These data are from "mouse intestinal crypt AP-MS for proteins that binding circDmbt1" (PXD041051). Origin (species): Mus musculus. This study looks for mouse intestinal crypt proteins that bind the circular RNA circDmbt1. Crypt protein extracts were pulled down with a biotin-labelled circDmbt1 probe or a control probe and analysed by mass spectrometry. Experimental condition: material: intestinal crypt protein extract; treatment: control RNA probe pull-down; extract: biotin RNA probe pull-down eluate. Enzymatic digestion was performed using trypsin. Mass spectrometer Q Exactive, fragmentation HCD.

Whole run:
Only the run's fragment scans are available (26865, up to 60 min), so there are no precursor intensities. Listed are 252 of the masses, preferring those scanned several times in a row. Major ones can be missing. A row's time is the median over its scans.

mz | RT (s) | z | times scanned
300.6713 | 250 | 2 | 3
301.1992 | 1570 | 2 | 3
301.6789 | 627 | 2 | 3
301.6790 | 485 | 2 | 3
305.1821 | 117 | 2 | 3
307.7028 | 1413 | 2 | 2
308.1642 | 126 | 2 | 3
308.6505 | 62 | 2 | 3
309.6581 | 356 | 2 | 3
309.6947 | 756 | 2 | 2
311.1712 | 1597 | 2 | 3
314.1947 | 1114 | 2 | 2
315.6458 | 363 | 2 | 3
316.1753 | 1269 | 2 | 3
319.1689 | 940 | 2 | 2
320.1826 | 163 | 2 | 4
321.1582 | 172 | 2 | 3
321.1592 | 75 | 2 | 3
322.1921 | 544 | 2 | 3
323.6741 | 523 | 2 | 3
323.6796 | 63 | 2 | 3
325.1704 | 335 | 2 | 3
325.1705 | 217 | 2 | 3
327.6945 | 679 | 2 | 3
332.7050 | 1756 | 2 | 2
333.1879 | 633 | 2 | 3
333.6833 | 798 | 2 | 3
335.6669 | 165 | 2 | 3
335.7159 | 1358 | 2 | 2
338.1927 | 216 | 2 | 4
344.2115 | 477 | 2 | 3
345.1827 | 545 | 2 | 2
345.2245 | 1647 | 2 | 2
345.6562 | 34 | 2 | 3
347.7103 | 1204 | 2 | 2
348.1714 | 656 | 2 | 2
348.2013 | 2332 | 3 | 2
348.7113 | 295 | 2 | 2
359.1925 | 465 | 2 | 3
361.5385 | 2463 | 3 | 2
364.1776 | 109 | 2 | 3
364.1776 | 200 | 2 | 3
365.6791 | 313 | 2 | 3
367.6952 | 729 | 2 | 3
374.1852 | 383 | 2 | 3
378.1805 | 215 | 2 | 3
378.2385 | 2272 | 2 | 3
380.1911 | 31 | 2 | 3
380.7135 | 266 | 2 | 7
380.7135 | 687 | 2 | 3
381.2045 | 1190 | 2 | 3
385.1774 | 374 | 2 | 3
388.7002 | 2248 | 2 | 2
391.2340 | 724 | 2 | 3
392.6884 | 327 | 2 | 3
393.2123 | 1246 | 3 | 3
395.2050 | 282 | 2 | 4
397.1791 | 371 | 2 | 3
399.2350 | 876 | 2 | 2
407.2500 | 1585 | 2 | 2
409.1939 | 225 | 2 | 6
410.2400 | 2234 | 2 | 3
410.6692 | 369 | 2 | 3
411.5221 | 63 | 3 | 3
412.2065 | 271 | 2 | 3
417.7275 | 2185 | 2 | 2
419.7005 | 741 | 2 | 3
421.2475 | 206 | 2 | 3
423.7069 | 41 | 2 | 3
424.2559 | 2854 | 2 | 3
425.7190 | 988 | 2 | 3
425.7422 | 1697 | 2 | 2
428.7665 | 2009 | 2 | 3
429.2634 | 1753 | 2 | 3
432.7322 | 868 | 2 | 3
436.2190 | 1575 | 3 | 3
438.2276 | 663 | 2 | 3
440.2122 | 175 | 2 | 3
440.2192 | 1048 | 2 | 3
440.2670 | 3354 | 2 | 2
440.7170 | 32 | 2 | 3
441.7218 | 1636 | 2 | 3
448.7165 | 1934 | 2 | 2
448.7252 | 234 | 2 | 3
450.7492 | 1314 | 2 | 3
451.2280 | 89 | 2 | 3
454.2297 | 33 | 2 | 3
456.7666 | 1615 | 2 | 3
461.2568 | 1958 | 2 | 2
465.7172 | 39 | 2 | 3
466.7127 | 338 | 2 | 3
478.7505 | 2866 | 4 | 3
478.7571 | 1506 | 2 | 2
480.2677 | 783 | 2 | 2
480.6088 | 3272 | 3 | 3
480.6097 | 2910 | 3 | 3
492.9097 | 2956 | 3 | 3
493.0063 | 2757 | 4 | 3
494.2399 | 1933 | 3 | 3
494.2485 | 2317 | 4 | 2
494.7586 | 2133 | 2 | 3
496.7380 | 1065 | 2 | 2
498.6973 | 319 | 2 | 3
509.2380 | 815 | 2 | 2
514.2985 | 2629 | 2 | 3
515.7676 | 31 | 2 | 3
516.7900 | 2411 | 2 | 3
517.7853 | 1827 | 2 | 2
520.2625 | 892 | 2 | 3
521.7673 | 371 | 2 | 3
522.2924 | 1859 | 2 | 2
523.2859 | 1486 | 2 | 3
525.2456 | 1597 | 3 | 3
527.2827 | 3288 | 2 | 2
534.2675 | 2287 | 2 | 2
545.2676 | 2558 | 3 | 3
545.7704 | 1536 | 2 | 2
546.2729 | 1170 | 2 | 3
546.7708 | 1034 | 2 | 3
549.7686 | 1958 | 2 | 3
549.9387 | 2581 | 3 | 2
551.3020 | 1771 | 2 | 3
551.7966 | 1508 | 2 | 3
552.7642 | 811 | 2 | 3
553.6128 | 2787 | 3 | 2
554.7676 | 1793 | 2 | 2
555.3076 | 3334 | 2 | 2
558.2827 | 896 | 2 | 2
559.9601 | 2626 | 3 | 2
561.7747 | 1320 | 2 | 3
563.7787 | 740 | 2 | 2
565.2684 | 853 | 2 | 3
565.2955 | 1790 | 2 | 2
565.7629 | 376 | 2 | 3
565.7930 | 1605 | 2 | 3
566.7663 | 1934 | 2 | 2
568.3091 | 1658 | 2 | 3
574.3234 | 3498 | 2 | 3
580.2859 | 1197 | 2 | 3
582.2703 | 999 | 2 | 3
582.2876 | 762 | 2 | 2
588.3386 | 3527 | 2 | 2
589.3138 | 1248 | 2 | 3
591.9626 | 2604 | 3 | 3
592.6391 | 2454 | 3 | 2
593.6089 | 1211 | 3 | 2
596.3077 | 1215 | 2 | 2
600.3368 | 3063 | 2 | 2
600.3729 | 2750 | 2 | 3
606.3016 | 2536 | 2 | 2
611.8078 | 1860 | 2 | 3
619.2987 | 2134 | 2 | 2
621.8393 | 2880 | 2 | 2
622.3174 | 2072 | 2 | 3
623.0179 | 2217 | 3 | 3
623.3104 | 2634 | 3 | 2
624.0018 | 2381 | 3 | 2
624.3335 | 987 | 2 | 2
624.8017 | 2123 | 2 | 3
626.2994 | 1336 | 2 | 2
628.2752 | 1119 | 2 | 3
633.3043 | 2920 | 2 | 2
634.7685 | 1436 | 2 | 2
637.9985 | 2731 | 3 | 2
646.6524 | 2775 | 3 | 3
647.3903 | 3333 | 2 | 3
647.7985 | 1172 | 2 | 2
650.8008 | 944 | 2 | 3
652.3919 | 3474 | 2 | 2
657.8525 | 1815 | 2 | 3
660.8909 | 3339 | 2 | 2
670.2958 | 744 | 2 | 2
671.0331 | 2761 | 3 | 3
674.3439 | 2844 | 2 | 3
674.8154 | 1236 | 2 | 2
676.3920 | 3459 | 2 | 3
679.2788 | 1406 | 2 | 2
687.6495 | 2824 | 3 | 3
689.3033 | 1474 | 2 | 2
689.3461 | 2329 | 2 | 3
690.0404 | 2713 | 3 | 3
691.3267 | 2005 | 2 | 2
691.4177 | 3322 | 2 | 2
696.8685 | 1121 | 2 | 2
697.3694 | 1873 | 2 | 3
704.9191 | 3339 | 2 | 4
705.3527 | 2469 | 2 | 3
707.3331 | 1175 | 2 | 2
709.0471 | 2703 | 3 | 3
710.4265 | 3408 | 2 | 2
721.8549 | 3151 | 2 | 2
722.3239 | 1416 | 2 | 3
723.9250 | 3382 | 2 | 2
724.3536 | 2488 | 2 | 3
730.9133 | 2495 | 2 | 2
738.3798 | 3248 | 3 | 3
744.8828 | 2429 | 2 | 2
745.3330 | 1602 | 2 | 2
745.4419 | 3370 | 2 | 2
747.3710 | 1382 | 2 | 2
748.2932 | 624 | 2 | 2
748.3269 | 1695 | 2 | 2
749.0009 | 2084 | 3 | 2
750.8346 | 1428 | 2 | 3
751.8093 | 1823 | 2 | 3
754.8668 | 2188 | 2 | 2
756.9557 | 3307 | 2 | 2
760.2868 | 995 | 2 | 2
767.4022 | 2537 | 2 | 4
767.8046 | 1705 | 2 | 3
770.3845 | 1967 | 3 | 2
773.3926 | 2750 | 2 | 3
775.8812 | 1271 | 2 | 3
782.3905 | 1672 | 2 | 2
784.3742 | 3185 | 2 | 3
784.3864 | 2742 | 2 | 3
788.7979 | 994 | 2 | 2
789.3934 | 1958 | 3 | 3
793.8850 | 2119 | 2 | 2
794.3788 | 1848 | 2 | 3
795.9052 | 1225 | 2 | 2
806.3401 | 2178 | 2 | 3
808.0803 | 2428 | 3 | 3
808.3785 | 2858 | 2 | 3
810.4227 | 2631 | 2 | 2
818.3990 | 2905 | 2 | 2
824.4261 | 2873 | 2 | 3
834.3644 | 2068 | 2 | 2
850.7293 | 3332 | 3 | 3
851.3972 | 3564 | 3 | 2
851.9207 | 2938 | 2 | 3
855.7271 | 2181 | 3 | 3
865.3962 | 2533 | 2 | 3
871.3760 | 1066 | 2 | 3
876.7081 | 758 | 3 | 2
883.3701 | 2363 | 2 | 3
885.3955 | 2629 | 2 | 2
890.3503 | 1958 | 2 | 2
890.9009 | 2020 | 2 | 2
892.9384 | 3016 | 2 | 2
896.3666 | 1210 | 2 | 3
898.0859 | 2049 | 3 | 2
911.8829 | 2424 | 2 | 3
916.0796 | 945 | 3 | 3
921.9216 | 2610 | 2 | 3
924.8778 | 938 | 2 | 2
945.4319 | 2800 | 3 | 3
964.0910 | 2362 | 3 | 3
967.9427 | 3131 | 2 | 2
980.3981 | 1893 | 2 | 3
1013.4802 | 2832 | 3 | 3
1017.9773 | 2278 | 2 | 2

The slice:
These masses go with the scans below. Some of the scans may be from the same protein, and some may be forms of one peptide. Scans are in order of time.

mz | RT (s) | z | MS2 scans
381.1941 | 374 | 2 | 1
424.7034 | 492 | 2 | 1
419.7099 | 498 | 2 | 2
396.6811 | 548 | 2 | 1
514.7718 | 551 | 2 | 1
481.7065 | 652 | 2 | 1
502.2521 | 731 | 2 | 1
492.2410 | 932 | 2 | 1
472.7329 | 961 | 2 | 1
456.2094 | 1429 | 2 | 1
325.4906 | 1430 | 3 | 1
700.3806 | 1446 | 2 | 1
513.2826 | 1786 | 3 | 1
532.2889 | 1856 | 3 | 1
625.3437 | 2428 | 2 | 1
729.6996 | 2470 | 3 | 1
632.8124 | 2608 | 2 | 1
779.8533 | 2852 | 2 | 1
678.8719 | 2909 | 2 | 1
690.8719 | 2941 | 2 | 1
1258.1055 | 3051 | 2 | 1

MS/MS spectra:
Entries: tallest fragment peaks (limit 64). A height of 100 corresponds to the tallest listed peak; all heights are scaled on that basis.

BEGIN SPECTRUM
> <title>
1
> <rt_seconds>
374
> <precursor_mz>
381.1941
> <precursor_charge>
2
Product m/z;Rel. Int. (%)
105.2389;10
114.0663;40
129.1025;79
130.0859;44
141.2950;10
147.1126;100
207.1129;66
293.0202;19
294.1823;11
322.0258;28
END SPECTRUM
Peptide matches:
- KGGDAEGK, tentative, 40%
Protein: Disintegrin and metalloproteinase domain-containing protein 18 (Adam18, Q9R157), if the peptide is right
Annotated peaks: {"147.1126": "y1", "129.1025": "y1-H2O", "130.0859": "y1-NH3"}

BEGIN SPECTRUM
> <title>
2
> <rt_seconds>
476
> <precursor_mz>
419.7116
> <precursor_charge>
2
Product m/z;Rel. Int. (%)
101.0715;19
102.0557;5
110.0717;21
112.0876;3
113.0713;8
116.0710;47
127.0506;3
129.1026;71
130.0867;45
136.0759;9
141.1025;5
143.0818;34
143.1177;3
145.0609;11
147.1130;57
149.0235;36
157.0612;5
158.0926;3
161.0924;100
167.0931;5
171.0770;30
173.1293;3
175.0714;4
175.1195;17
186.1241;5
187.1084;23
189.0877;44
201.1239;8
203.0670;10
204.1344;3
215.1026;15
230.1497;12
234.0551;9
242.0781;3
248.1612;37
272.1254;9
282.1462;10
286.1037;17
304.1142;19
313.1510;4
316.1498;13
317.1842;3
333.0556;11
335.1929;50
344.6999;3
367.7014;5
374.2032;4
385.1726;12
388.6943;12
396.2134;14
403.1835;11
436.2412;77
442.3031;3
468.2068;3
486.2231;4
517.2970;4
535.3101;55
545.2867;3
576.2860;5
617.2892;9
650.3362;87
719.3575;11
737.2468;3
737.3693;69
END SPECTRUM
Peptide matches:
- TSDVTSTK, firm, 99%
Protein: Probable ATP-dependent RNA helicase DDX6 (Ddx6, P54823)
Annotated peaks: {"147.1130": "y1", "248.1612": "y2", "335.1929": "y3", "436.2412": "y4", "535.3101": "y5", "650.3362": "y6", "737.3693": "y7", "189.0877": "b2", "304.1142": "b3", "403.1835": "b4", "129.1026": "y1-H2O", "130.0867": "y1-NH3", "230.1497": "y2-H2O", "317.1842": "y3-H2O", "517.2970": "y5-H2O", "719.3575": "y7-H2O", "171.0770": "b2-H2O", "286.1037": "b3-H2O", "385.1726": "b4-H2O", "486.2231": "b5-H2O", "161.0924": "a2", "173.1293": "internal VT-CO", "175.0714": "internal SD-CO", "187.1084": "internal DV-CO", "201.1239": "internal VT", "203.0670": "internal SD", "215.1026": "internal DV", "316.1498": "internal DVT"}

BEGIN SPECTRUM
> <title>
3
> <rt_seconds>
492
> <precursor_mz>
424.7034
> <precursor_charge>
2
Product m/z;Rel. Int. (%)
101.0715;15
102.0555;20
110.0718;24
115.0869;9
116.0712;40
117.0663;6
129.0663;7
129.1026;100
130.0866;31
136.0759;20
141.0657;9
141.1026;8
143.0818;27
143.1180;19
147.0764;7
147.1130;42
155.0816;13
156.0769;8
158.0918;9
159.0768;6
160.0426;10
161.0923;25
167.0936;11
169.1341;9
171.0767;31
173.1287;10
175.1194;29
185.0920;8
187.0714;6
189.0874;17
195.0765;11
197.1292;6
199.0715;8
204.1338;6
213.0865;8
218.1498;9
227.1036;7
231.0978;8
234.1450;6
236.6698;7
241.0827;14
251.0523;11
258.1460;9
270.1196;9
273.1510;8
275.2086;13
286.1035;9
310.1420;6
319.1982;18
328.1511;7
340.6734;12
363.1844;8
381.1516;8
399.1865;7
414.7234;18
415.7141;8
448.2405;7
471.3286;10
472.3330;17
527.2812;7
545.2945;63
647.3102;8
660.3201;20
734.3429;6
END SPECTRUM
Peptide matches:
- STDPETAK, firm, 99%
Protein: Protein PRRC2C (Prrc2c, Q3TLH4)
Annotated peaks: {"147.1130": "y1", "218.1498": "y2", "319.1982": "y3", "448.2405": "y4", "545.2945": "y5", "273.1510": "y5++", "660.3201": "y6", "189.0874": "b2", "129.1026": "y1-H2O", "130.0866": "y1-NH3", "527.2812": "y5-H2O", "171.0767": "b2-H2O", "286.1035": "b3-H2O", "161.0923": "a2", "310.1420": "internal PET-H2O", "328.1511": "internal PET", "399.1865": "internal PETA", "102.0555": "imm. E"}

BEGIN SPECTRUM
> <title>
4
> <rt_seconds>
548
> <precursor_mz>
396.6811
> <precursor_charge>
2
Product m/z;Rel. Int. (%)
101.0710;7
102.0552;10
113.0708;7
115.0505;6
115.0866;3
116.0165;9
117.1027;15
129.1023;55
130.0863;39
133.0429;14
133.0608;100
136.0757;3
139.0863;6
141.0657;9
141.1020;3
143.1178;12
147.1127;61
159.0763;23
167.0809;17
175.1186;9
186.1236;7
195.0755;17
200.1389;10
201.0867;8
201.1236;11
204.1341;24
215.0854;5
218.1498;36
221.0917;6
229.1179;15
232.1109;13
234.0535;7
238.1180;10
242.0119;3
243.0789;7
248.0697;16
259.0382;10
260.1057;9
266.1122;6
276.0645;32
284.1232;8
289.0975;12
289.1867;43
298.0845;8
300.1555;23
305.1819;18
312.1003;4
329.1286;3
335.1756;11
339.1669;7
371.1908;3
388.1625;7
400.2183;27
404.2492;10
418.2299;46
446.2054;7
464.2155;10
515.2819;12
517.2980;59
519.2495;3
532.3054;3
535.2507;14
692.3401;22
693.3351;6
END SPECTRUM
Peptide matches:
- DC[Carbamidomethyl]VEAAK, firm, 99%
Protein: Vigilin (Hdlbp, Q8VDJ3)
Annotated peaks: {"147.1127": "y1", "218.1498": "y2", "289.1867": "y3", "418.2299": "y4", "517.2980": "y5", "339.1669": "y6++", "276.0645": "b2", "129.1023": "y1-H2O", "130.0863": "y1-NH3", "200.1389": "y2-H2O", "201.1236": "y2-NH3", "400.2183": "y4-H2O", "248.0697": "a2", "300.1555": "internal VEA", "371.1908": "internal VEAA", "102.0552": "imm. E", "133.0429": "imm. C(cam)"}
Apparently also in the isolation window: VC[Carbamidomethyl]QVTGK, charge 2, m/z 396.21; its peaks: y2 204.1341, b2 260.1057, y3 305.1819, b3 388.1625, y4 404.2492, y5 532.3054, y6 692.3401

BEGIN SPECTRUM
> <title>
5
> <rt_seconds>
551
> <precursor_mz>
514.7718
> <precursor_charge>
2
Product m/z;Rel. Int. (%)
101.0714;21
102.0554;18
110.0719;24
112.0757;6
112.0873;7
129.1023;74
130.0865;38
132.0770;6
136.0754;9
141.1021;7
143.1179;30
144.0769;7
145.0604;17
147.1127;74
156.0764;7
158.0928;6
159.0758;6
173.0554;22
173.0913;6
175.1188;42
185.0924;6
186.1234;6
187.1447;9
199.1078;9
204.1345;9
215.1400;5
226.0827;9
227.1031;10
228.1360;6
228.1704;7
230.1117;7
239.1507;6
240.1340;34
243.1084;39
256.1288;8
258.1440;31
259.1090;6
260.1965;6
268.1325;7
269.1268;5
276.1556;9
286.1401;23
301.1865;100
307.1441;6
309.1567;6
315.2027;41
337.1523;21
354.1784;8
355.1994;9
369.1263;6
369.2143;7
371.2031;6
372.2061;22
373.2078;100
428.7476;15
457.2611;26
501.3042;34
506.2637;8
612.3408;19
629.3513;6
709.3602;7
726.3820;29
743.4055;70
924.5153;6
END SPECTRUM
Peptide matches:
- DGLNQKPEK, firm, 99%
Protein: Solute carrier family 15 member 1 (Slc15a1, Q9JIP7)
Annotated peaks: {"147.1127": "y1", "276.1556": "y2", "373.2078": "y3", "501.3042": "y4", "743.4055": "y6", "372.2061": "y6++", "428.7476": "y7++", "457.2611": "y8++", "173.0554": "b2", "286.1401": "b3", "129.1023": "y1-H2O", "130.0865": "y1-NH3", "355.1994": "y3-H2O", "612.3408": "y5-NH3", "726.3820": "y6-NH3", "268.1325": "b3-H2O", "145.0604": "a2", "258.1440": "a3", "506.2637": "prec-NH3++", "199.1078": "internal PE-CO", "227.1031": "internal PE", "228.1360": "internal LN", "243.1084": "internal NQ", "371.2031": "internal NQK", "101.0714": "imm. Q", "102.0554": "imm. E"}

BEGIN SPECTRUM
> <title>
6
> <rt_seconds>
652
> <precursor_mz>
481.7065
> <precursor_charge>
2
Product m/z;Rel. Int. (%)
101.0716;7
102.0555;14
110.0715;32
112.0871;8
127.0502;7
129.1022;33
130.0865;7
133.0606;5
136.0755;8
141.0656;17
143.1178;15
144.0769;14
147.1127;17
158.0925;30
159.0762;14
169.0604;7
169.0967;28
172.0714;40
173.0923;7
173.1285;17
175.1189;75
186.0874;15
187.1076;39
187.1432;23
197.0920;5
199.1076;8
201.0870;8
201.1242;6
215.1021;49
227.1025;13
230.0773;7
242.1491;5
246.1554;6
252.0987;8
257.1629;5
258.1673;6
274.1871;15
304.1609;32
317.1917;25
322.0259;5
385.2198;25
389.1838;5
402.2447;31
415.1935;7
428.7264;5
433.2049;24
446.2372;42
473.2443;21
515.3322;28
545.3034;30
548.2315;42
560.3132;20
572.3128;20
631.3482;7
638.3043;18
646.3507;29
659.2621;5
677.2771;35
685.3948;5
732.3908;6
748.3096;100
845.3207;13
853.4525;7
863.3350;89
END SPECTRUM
Peptide matches:
- VDAEDEER, firm, 99%
Protein: Pre-rRNA-processing protein TSR1 homolog (Tsr1, Q5SWD9)
Annotated peaks: {"175.1189": "y1", "304.1609": "y2", "433.2049": "y3", "548.2315": "y4", "677.2771": "y5", "748.3096": "y6", "863.3350": "y7", "215.1021": "b2", "158.0925": "y1-NH3", "415.1935": "y3-H2O", "845.3207": "y7-H2O", "197.0920": "b2-H2O", "187.1076": "a2", "173.0923": "internal AE-CO", "201.0870": "internal AE", "102.0555": "imm. E", "112.0871": "imm. R-NH3"}

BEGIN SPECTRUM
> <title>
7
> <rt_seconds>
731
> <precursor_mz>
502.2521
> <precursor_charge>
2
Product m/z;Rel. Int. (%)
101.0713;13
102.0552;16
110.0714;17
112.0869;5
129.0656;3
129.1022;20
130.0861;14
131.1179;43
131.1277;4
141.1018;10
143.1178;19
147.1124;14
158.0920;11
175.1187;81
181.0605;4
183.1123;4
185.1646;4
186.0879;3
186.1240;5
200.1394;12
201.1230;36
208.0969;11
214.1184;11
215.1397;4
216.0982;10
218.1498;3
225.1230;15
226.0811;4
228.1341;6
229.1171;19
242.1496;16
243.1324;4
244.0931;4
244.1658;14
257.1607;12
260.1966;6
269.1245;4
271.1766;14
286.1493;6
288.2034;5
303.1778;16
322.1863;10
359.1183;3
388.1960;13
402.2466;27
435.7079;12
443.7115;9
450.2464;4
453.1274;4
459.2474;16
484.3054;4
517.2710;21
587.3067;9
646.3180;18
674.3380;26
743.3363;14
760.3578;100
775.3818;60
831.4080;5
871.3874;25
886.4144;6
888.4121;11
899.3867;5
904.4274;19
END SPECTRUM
Peptide matches:
- VETSQHFR, firm, 99%
Protein: Lamina-associated polypeptide 2, isoforms beta/delta/epsilon/gamma (Tmpo, Q61029)
Annotated peaks: {"175.1187": "y1", "322.1863": "y2", "459.2474": "y3", "587.3067": "y4", "674.3380": "y5", "775.3818": "y6", "388.1960": "y6++", "904.4274": "y7", "229.1171": "b2", "158.0920": "y1-NH3", "886.4144": "y7-H2O", "443.7115": "y7-H2O++", "201.1230": "a2", "101.0713": "imm. Q", "102.0552": "imm. E", "110.0714": "imm. H", "112.0869": "imm. R-NH3"}

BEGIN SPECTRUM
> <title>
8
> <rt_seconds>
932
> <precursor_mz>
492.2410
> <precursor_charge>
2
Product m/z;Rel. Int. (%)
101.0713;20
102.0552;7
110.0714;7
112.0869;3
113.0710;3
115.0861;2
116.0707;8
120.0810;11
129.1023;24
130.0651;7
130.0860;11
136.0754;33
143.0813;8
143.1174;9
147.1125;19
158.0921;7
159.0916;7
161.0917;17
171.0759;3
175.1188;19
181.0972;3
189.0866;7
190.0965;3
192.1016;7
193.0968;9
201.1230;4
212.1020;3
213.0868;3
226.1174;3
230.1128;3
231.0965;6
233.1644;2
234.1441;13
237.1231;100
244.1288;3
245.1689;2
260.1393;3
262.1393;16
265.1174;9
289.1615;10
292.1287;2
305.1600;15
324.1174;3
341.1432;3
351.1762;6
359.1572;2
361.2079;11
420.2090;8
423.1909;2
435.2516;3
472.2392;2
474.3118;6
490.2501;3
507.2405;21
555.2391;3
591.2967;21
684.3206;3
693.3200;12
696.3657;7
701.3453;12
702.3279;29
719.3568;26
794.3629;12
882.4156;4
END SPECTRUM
Peptide matches:
- TYQTEVDK, good, 90%
Protein: CAP-Gly domain-containing linker protein 2 (Clip2, Q9Z0H8)
Annotated peaks: {"147.1125": "y1", "262.1393": "y2", "361.2079": "y3", "490.2501": "y4", "591.2967": "y5", "719.3568": "y6", "882.4156": "y7", "265.1174": "b2", "129.1023": "y1-H2O", "130.0860": "y1-NH3", "244.1288": "y2-H2O", "472.2392": "y4-H2O", "701.3453": "y6-H2O", "702.3279": "y6-NH3", "351.1762": "y6-H2O++", "237.1231": "a2", "212.1020": "internal QT-H2O", "213.0868": "internal TE-H2O", "230.1128": "internal QT", "231.0965": "internal TE", "292.1287": "internal YQ", "341.1432": "internal QTE-H2O", "359.1572": "internal QTE", "101.0713": "imm. Q", "102.0552": "imm. E", "136.0754": "imm. Y"}
Apparently also in the isolation window: TSTWSGESK, charge 2, m/z 491.73; its peaks: b2 189.0866, y2 234.1441, y4 420.2090, y5 507.2405, y6 693.3200, y7 794.3629

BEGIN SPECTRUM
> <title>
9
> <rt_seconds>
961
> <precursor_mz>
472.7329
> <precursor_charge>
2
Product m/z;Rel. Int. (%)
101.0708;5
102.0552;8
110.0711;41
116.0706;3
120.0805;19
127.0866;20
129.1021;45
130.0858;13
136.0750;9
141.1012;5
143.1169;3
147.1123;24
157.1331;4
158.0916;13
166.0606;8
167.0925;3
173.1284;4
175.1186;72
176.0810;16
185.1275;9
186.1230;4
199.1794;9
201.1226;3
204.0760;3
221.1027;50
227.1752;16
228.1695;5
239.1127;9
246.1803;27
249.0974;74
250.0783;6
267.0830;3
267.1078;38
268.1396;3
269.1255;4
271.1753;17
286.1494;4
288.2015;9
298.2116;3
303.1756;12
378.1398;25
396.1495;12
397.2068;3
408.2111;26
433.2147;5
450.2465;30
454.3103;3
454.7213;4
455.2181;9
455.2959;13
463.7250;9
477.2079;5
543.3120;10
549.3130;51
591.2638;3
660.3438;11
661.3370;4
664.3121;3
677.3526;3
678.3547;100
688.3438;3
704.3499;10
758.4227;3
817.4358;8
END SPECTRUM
Peptide matches:
- EHEVFQR, firm, 99%
Protein: DnaJ homolog subfamily A member 2 (Dnaja2, Q9QYJ0)
Annotated peaks: {"175.1186": "y1", "303.1756": "y2", "450.2465": "y3", "549.3130": "y4", "678.3547": "y5", "408.2111": "y6++", "267.1078": "b2", "396.1495": "b3", "158.0916": "y1-NH3", "286.1494": "y2-NH3", "433.2147": "y3-NH3", "660.3438": "y5-H2O", "249.0974": "b2-H2O", "378.1398": "b3-H2O", "477.2079": "b4-H2O", "102.0552": "a1", "239.1127": "a2", "463.7250": "prec-H2O++", "101.0708": "imm. Q", "110.0711": "imm. H", "120.0805": "imm. F"}

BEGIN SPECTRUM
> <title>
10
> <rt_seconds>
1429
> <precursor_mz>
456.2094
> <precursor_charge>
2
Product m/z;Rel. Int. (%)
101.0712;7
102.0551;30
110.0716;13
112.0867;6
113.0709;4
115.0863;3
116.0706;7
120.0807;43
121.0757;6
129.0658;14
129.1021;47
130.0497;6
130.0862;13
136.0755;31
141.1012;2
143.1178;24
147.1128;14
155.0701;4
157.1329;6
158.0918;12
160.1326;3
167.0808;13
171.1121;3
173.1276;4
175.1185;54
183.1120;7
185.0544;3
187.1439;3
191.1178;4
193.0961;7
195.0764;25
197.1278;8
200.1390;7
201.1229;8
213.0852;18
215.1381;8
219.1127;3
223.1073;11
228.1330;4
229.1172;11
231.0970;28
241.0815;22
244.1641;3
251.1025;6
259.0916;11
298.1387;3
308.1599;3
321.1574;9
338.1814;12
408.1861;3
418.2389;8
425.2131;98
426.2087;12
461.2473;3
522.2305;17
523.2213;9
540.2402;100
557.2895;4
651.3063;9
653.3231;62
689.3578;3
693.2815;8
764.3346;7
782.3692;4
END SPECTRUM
Peptide matches:
- EELDSYR, firm, 99%
Protein: Epidermal growth factor receptor kinase substrate 8-like protein 3 (Eps8l3, Q91WL0) (or a close relative)
Annotated peaks: {"175.1185": "y1", "338.1814": "y2", "425.2131": "y3", "540.2402": "y4", "653.3231": "y5", "782.3692": "y6", "259.0916": "b2", "158.0918": "y1-NH3", "321.1574": "y2-NH3", "408.1861": "y3-NH3", "522.2305": "y4-H2O", "241.0815": "b2-H2O", "102.0551": "a1", "231.0970": "a2", "201.1229": "internal LD-CO", "223.1073": "internal SY-CO", "229.1172": "internal LD", "251.1025": "internal SY", "112.0867": "imm. R-NH3", "136.0755": "imm. Y"}

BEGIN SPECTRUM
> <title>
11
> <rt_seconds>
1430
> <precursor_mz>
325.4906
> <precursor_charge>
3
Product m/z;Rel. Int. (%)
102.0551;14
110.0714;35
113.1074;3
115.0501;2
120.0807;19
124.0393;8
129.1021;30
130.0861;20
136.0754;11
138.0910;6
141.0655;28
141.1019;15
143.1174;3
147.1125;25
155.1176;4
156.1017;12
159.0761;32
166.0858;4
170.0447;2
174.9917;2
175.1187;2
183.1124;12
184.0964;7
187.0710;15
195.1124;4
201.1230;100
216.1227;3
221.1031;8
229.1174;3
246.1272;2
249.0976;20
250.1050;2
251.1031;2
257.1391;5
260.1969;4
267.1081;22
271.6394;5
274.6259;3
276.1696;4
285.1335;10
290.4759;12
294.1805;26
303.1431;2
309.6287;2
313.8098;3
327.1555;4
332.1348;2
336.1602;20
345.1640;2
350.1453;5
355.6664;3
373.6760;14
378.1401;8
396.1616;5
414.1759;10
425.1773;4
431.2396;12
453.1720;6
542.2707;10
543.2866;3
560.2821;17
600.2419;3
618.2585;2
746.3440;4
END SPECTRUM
Peptide matches:
- DLGEEHFK, firm, 99%
Protein: Albumin (ALB, P02769, Bos taurus), a common contaminant
Annotated peaks: {"147.1125": "y1", "294.1805": "y2", "431.2396": "y3", "216.1227": "y3++", "560.2821": "y4", "345.1640": "y5++", "746.3440": "y6", "373.6760": "y6++", "229.1174": "b2", "129.1021": "y1-H2O", "130.0861": "y1-NH3", "276.1696": "y2-H2O", "542.2707": "y4-H2O", "271.6394": "y4-H2O++", "336.1602": "y5-H2O++", "201.1230": "a2", "159.0761": "internal GE-CO", "187.0710": "internal GE", "249.0976": "internal EH-H2O", "257.1391": "internal HF-CO", "267.1081": "internal EH", "285.1335": "internal HF", "414.1759": "internal EHF", "453.1720": "internal GEEH", "102.0551": "imm. E", "110.0714": "imm. H", "120.0807": "imm. F"}

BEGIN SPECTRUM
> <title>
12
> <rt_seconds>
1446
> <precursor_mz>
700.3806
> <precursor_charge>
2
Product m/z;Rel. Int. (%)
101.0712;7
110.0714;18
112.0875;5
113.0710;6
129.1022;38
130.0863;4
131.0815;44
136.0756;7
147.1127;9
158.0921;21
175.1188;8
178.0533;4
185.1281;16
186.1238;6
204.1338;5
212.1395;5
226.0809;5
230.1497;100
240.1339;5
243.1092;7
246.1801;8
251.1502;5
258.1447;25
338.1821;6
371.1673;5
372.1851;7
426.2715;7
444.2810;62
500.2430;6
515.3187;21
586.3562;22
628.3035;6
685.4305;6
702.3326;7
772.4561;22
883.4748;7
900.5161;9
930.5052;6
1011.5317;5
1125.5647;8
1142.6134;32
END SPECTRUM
Peptide matches:
- [Carbamidomethyl]-TVNQQSVAAPTVK, fair, 70%
Protein: Protein PRRC2C (Prrc2c, Q3TLH4), if the peptide is right
Annotated peaks: {"147.1127": "y1", "246.1801": "y2", "444.2810": "y4", "515.3187": "y5", "586.3562": "y6", "685.4305": "y7", "772.4561": "y8", "900.5161": "y9", "1142.6134": "y11", "258.1447": "b2", "372.1851": "b3", "500.2430": "b4", "628.3035": "b5", "129.1022": "y1-H2O", "130.0863": "y1-NH3", "426.2715": "y4-H2O", "240.1339": "b2-H2O", "131.0815": "a1", "230.1497": "a2", "243.1092": "internal NQ", "371.1673": "internal NQQ", "101.0712": "imm. Q"}

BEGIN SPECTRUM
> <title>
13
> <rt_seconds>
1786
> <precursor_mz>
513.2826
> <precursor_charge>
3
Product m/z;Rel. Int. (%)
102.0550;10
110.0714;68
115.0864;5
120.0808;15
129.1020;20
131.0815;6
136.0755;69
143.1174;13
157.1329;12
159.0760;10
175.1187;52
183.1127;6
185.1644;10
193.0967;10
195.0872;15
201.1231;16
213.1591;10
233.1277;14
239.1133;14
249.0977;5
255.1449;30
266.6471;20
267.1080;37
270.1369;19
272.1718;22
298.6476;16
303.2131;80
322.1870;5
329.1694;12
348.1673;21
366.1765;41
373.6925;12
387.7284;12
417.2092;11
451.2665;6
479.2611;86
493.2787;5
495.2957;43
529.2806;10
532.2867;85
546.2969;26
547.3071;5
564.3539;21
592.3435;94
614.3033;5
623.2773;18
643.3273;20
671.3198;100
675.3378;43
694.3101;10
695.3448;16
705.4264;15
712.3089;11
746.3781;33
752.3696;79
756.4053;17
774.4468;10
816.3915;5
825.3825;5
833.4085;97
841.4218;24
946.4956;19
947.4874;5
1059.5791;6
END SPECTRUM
Peptide matches:
- HEVLLISAEQDKR, firm, 99%
Protein: Vigilin (Hdlbp, Q8VDJ3)
Annotated peaks: {"175.1187": "y1", "303.2131": "y2", "546.2969": "y4", "675.3378": "y5", "746.3781": "y6", "373.6925": "y6++", "833.4085": "y7", "417.2092": "y7++", "946.4956": "y8", "1059.5791": "y9", "267.1080": "b2", "366.1765": "b3", "479.2611": "b4", "592.3435": "b5", "705.4264": "b6", "329.1694": "y5-H2O++", "249.0977": "b2-H2O", "348.1673": "b3-H2O", "774.4468": "b7-H2O", "387.7284": "b7-H2O++", "239.1133": "a2", "451.2665": "a4", "131.0815": "internal SA-CO", "159.0760": "internal SA", "183.1127": "internal IS-H2O", "185.1644": "internal VL-CO", "201.1231": "internal IS", "213.1591": "internal VL", "102.0550": "imm. E", "110.0714": "imm. H"}

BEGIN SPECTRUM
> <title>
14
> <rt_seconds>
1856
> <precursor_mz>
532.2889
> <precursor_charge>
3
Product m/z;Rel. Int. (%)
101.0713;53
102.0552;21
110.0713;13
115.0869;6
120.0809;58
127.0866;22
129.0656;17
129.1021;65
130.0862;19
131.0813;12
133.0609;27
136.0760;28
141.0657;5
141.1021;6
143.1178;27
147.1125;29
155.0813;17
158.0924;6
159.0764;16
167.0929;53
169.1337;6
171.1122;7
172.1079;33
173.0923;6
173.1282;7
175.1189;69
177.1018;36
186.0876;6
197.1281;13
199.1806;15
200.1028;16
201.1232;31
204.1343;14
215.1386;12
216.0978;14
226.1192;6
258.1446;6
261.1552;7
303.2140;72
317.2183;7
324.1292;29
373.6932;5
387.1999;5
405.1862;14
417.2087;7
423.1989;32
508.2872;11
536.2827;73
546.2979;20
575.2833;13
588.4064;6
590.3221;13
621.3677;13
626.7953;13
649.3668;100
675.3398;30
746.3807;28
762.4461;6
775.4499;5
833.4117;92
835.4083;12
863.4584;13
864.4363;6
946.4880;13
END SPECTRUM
Peptide matches:
- H[Carbamidomethyl]EVLLISAEQDKR, tentative, 40%
- [Carbamidomethyl]-HEVLLISAEQDKR, speculative, 25%
- HE[Carbamidomethyl]VLLISAEQDKR, speculative, 5%
Protein: Vigilin (Hdlbp, Q8VDJ3), if the peptide is right
Annotated peaks under the best match: {"175.1189": "y1", "303.2140": "y2", "546.2979": "y4", "675.3398": "y5", "746.3807": "y6", "373.6932": "y6++", "833.4117": "y7", "417.2087": "y7++", "946.4880": "y8", "324.1292": "b2", "423.1989": "b3", "536.2827": "b4", "649.3668": "b5", "762.4461": "b6", "158.0924": "y1-NH3", "405.1862": "b3-H2O", "167.0929": "a1", "508.2872": "a4", "621.3677": "a5", "131.0813": "internal SA-CO", "141.0657": "internal SA-H2O", "159.0764": "internal SA", "173.1282": "internal IS-CO", "201.1232": "internal IS", "101.0713": "imm. Q", "102.0552": "imm. E", "110.0713": "imm. H"}

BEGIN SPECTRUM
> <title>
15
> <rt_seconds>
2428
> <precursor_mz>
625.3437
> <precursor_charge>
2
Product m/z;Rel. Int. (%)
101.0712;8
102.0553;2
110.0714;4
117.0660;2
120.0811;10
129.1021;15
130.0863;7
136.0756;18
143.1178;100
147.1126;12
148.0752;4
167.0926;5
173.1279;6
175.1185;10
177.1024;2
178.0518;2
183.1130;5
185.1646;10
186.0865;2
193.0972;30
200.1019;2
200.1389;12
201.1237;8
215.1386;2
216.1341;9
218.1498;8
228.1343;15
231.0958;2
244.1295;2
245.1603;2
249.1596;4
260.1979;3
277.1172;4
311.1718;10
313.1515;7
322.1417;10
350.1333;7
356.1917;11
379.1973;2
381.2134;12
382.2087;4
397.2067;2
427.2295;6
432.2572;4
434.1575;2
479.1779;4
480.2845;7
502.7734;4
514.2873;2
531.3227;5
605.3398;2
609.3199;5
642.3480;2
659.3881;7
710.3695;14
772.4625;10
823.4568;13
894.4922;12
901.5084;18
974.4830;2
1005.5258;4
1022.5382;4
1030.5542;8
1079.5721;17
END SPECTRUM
Peptide matches:
- [Carbamidomethyl]-LGQALTEVYAK, good, 85%
Protein: Vigilin (Hdlbp, Q8VDJ3)
Annotated peaks: {"147.1126": "y1", "218.1498": "y2", "381.2134": "y3", "480.2845": "y4", "609.3199": "y5", "710.3695": "y6", "823.4568": "y7", "894.4922": "y8", "1079.5721": "y10", "228.1343": "b2", "356.1917": "b3", "427.2295": "b4", "129.1021": "y1-H2O", "130.0863": "y1-NH3", "201.1237": "y2-NH3", "1005.5258": "y9-NH3", "502.7734": "y9-H2O++", "143.1178": "a1", "200.1389": "a2", "186.0865": "internal GQ", "200.1019": "internal QA", "215.1386": "internal LT", "231.0958": "internal TE", "101.0712": "imm. Q", "102.0553": "imm. E", "136.0756": "imm. Y"}

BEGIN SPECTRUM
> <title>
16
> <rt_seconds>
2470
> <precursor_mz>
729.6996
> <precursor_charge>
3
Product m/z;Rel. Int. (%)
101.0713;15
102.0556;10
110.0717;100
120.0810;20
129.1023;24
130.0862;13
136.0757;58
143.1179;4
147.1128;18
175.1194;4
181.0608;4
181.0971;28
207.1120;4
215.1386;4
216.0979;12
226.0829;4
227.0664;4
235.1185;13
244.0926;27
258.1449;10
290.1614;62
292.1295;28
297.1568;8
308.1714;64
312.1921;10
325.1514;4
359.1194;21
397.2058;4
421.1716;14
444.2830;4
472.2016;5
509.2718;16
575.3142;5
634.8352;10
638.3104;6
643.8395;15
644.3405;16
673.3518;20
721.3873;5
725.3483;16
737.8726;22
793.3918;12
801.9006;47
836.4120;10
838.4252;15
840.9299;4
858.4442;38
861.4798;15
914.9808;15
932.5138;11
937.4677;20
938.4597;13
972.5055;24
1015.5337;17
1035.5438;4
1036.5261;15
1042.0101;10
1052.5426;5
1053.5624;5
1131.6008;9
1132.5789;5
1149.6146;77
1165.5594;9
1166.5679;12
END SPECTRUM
Peptide matches:
- NEDLLQESSRPGQAYQVPR, good, 90%
Protein: 28S rRNA (cytosine-C(5))-methyltransferase (Nsun5, Q8K4F6)
Annotated peaks: {"175.1194": "y1", "1015.5337": "y9", "673.3518": "y12++", "737.8726": "y13++", "801.9006": "y14++", "858.4442": "y15++", "914.9808": "y16++", "972.5055": "y17++", "244.0926": "b2", "359.1194": "b3", "472.2016": "b4", "793.3918": "y14-NH3++", "226.0829": "b2-H2O", "227.0664": "b2-NH3", "216.0979": "a2", "101.0713": "imm. Q", "102.0556": "imm. E", "136.0757": "imm. Y"}
Apparently also in the isolation window: GIHPTIISESFQK, charge 2, m/z 728.89; its peaks: y1 147.1128, b3 308.1714, y4 509.2718, y5 638.3104, y6 725.3483, y7 838.4252, b10 1035.5438, y10 1149.6146

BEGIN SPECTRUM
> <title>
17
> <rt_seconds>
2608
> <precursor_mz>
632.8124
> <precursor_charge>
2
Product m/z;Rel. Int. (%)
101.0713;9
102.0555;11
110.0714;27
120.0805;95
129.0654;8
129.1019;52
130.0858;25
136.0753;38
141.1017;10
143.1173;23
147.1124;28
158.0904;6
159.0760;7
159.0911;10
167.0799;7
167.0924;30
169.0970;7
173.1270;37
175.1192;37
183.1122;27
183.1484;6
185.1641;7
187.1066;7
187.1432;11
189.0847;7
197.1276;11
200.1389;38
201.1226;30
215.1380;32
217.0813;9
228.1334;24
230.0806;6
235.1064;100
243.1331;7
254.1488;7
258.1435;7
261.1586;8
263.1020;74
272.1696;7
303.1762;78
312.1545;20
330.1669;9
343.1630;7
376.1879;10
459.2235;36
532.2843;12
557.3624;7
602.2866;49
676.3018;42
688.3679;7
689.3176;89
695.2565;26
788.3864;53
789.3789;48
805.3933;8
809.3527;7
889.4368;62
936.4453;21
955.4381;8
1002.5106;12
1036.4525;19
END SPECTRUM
Peptide matches:
- DFLTVSPSDQR, firm, 99%
Protein: 28S rRNA (cytosine-C(5))-methyltransferase (Nsun5, Q8K4F6)
Annotated peaks: {"175.1192": "y1", "303.1762": "y2", "602.2866": "y5", "689.3176": "y6", "788.3864": "y7", "889.4368": "y8", "1002.5106": "y9", "263.1020": "b2", "376.1879": "b3", "158.0904": "y1-NH3", "459.2235": "b4-H2O", "235.1064": "a2", "169.0970": "internal VS-H2O", "173.1270": "internal TV-CO", "183.1122": "internal TV-H2O", "187.1066": "internal VS", "187.1432": "internal LT-CO", "197.1276": "internal LT-H2O", "201.1226": "internal TV", "215.1380": "internal LT", "261.1586": "internal FL", "101.0713": "imm. Q", "120.0805": "imm. F"}

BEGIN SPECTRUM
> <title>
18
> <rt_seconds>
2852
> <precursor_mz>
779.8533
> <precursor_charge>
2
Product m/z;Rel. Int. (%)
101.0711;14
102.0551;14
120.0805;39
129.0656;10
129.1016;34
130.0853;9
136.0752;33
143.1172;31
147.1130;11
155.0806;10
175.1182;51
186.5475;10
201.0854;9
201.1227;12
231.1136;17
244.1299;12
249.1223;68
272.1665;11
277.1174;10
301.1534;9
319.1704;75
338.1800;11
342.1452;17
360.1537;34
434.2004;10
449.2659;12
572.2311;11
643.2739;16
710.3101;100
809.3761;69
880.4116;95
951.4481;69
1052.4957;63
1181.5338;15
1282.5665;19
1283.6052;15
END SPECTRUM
Peptide matches:
- EFTETAAVFEDGSR, firm, 99%
Protein: Flavin-containing monooxygenase 5 (Fmo5, P97872)
Annotated peaks: {"175.1182": "y1", "319.1704": "y3", "434.2004": "y4", "710.3101": "y6", "809.3761": "y7", "880.4116": "y8", "951.4481": "y9", "1052.4957": "y10", "1181.5338": "y11", "277.1174": "b2", "360.1537": "b3-H2O", "102.0551": "a1", "249.1223": "a2", "244.1299": "internal TAA", "120.0805": "imm. F"}

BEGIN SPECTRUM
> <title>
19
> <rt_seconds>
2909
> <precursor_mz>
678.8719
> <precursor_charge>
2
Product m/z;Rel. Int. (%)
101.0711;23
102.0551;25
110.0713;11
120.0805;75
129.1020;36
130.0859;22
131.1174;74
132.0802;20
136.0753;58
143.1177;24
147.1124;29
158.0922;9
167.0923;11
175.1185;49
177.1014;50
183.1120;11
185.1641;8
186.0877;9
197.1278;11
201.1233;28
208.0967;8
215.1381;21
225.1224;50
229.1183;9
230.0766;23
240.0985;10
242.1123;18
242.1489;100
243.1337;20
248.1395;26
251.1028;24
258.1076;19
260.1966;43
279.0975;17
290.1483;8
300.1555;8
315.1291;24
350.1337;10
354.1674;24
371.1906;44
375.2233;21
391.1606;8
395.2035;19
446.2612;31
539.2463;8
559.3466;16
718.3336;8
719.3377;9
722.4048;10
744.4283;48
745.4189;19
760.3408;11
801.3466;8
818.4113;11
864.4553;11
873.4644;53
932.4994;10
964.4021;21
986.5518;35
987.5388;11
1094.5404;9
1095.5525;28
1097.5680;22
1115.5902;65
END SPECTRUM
Peptide matches:
- LQELEGQIADLK, firm, 99%
Protein: Chromosome-associated kinesin KIF4 (Kif4, P33174)
Annotated peaks: {"147.1124": "y1", "260.1966": "y2", "375.2233": "y3", "446.2612": "y4", "559.3466": "y5", "744.4283": "y7", "873.4644": "y8", "986.5518": "y9", "1115.5902": "y10", "242.1489": "b2", "371.1906": "b3", "129.1020": "y1-H2O", "130.0859": "y1-NH3", "225.1224": "b2-NH3", "354.1674": "b3-NH3", "300.1555": "internal LEG", "315.1291": "internal EGQ", "101.0711": "imm. Q", "102.0551": "imm. E"}

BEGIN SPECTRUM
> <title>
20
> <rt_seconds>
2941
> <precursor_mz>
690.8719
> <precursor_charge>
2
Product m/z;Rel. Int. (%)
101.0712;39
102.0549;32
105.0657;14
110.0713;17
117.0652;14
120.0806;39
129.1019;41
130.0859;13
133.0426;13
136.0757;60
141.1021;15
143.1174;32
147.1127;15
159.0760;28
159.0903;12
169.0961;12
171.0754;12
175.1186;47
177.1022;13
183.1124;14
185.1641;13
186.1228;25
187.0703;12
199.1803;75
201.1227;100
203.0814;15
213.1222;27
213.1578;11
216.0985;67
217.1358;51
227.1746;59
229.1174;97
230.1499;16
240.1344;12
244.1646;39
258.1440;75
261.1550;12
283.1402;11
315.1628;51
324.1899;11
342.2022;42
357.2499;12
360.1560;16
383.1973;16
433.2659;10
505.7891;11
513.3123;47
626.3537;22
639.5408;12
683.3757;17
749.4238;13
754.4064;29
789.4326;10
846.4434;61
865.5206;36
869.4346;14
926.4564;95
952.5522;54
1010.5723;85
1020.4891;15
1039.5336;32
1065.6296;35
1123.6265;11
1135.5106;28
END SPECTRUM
Peptide matches:
- EVLLGDAGPGDLPK, firm, 99%
Protein: Acetyl-coenzyme A transporter 1 (Slc33a1, Q99J27)
Annotated peaks: {"147.1127": "y1", "244.1646": "y2", "357.2499": "y3", "626.3537": "y6", "683.3757": "y7", "754.4064": "y8", "869.4346": "y9", "926.4564": "y10", "1039.5336": "y11", "229.1174": "b2", "342.2022": "b3", "129.1019": "y1-H2O", "130.0859": "y1-NH3", "324.1899": "b3-H2O", "102.0549": "a1", "201.1227": "a2", "283.1402": "internal AGPG"}

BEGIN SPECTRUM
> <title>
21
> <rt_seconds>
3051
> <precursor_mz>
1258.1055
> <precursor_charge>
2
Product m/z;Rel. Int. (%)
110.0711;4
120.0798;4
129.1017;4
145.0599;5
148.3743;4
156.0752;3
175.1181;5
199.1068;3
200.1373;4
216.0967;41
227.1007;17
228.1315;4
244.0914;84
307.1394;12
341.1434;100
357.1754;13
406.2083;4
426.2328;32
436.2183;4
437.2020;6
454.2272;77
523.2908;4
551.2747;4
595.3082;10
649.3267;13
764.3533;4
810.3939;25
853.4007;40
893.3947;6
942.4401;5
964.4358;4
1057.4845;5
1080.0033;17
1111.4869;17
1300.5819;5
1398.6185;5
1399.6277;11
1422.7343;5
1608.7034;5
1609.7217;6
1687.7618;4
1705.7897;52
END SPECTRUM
Peptide matches:
- [Carbamidomethyl]-DAIPENLPPLTADFAEDKDVC[Carbamidomethyl]K, fair, 65%
Protein: Albumin (ALB, P02769, Bos taurus), a common contaminant, if the peptide is right
Annotated peaks: {"307.1394": "y2", "406.2083": "y3", "649.3267": "y5", "764.3533": "y6", "893.3947": "y7", "964.4358": "y8", "1111.4869": "y9", "1398.6185": "y12", "1705.7897": "y15", "853.4007": "y15++", "1080.0033": "y19++", "244.0914": "b2", "357.1754": "b3", "454.2272": "b4", "810.3939": "b7", "129.1017": "y1-H2O", "1687.7618": "y15-H2O", "436.2183": "b4-H2O", "145.0599": "a1", "216.0967": "a2", "426.2328": "a4", "199.1068": "internal PE-CO", "200.1373": "internal NL-CO", "227.1007": "internal PE", "228.1315": "internal NL", "341.1434": "internal PEN", "551.2747": "internal PENLP", "120.0798": "imm. F"}

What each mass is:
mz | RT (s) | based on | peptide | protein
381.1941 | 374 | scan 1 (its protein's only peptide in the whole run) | KGGDAEGK (only a guess) | Adam18, if the peptide is right (rests on one peptide)
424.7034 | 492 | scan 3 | STDPETAK | Prrc2c
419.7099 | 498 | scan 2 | TSDVTSTK | Ddx6
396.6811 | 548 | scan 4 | DC[Carbamidomethyl]VEAAK | Hdlbp
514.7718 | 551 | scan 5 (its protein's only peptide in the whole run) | DGLNQKPEK | Slc15a1 (rests on one peptide)
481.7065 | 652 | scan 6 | VDAEDEER | Tsr1
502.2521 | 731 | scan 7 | VETSQHFR | Tmpo
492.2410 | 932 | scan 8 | TYQTEVDK | Clip2
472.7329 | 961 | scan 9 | EHEVFQR | Dnaja2
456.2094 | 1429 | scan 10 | EELDSYR | Eps8l3 (or a close relative)
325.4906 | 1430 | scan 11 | DLGEEHFK | ALB of Bos taurus, a contaminant
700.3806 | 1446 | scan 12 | [Carbamidomethyl]-TVNQQSVAAPTVK (uncertain) | Prrc2c, if the peptide is right
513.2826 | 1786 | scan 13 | HEVLLISAEQDKR | Hdlbp
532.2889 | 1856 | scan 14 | H[Carbamidomethyl]EVLLISAEQDKR (only a guess) | Hdlbp, if the peptide is right
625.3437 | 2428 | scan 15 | [Carbamidomethyl]-LGQALTEVYAK | Hdlbp
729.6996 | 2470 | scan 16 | NEDLLQESSRPGQAYQVPR | Nsun5
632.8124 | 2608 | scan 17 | DFLTVSPSDQR | Nsun5
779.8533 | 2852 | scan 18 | EFTETAAVFEDGSR | Fmo5
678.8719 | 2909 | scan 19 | LQELEGQIADLK | Kif4
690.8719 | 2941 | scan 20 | EVLLGDAGPGDLPK | Slc33a1
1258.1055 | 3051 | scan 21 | [Carbamidomethyl]-DAIPENLPPLTADFAEDKDVC[Carbamidomethyl]K (uncertain) | ALB of Bos taurus, a contaminant, if the peptide is right

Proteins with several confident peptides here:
- Scans 4, 13 and 15: 3 peptides of Vigilin (Hdlbp, Q8VDJ3). These scans cover residues 210-222, 350-360 and 854-860 of its 1268 residues. Scan 14 may belong here too.
- Scans 16 and 17: 2 peptides of 28S rRNA (cytosine-C(5))-methyltransferase (Nsun5, Q8K4F6). These scans cover residues 118-136 and 285-295 of its 465 residues.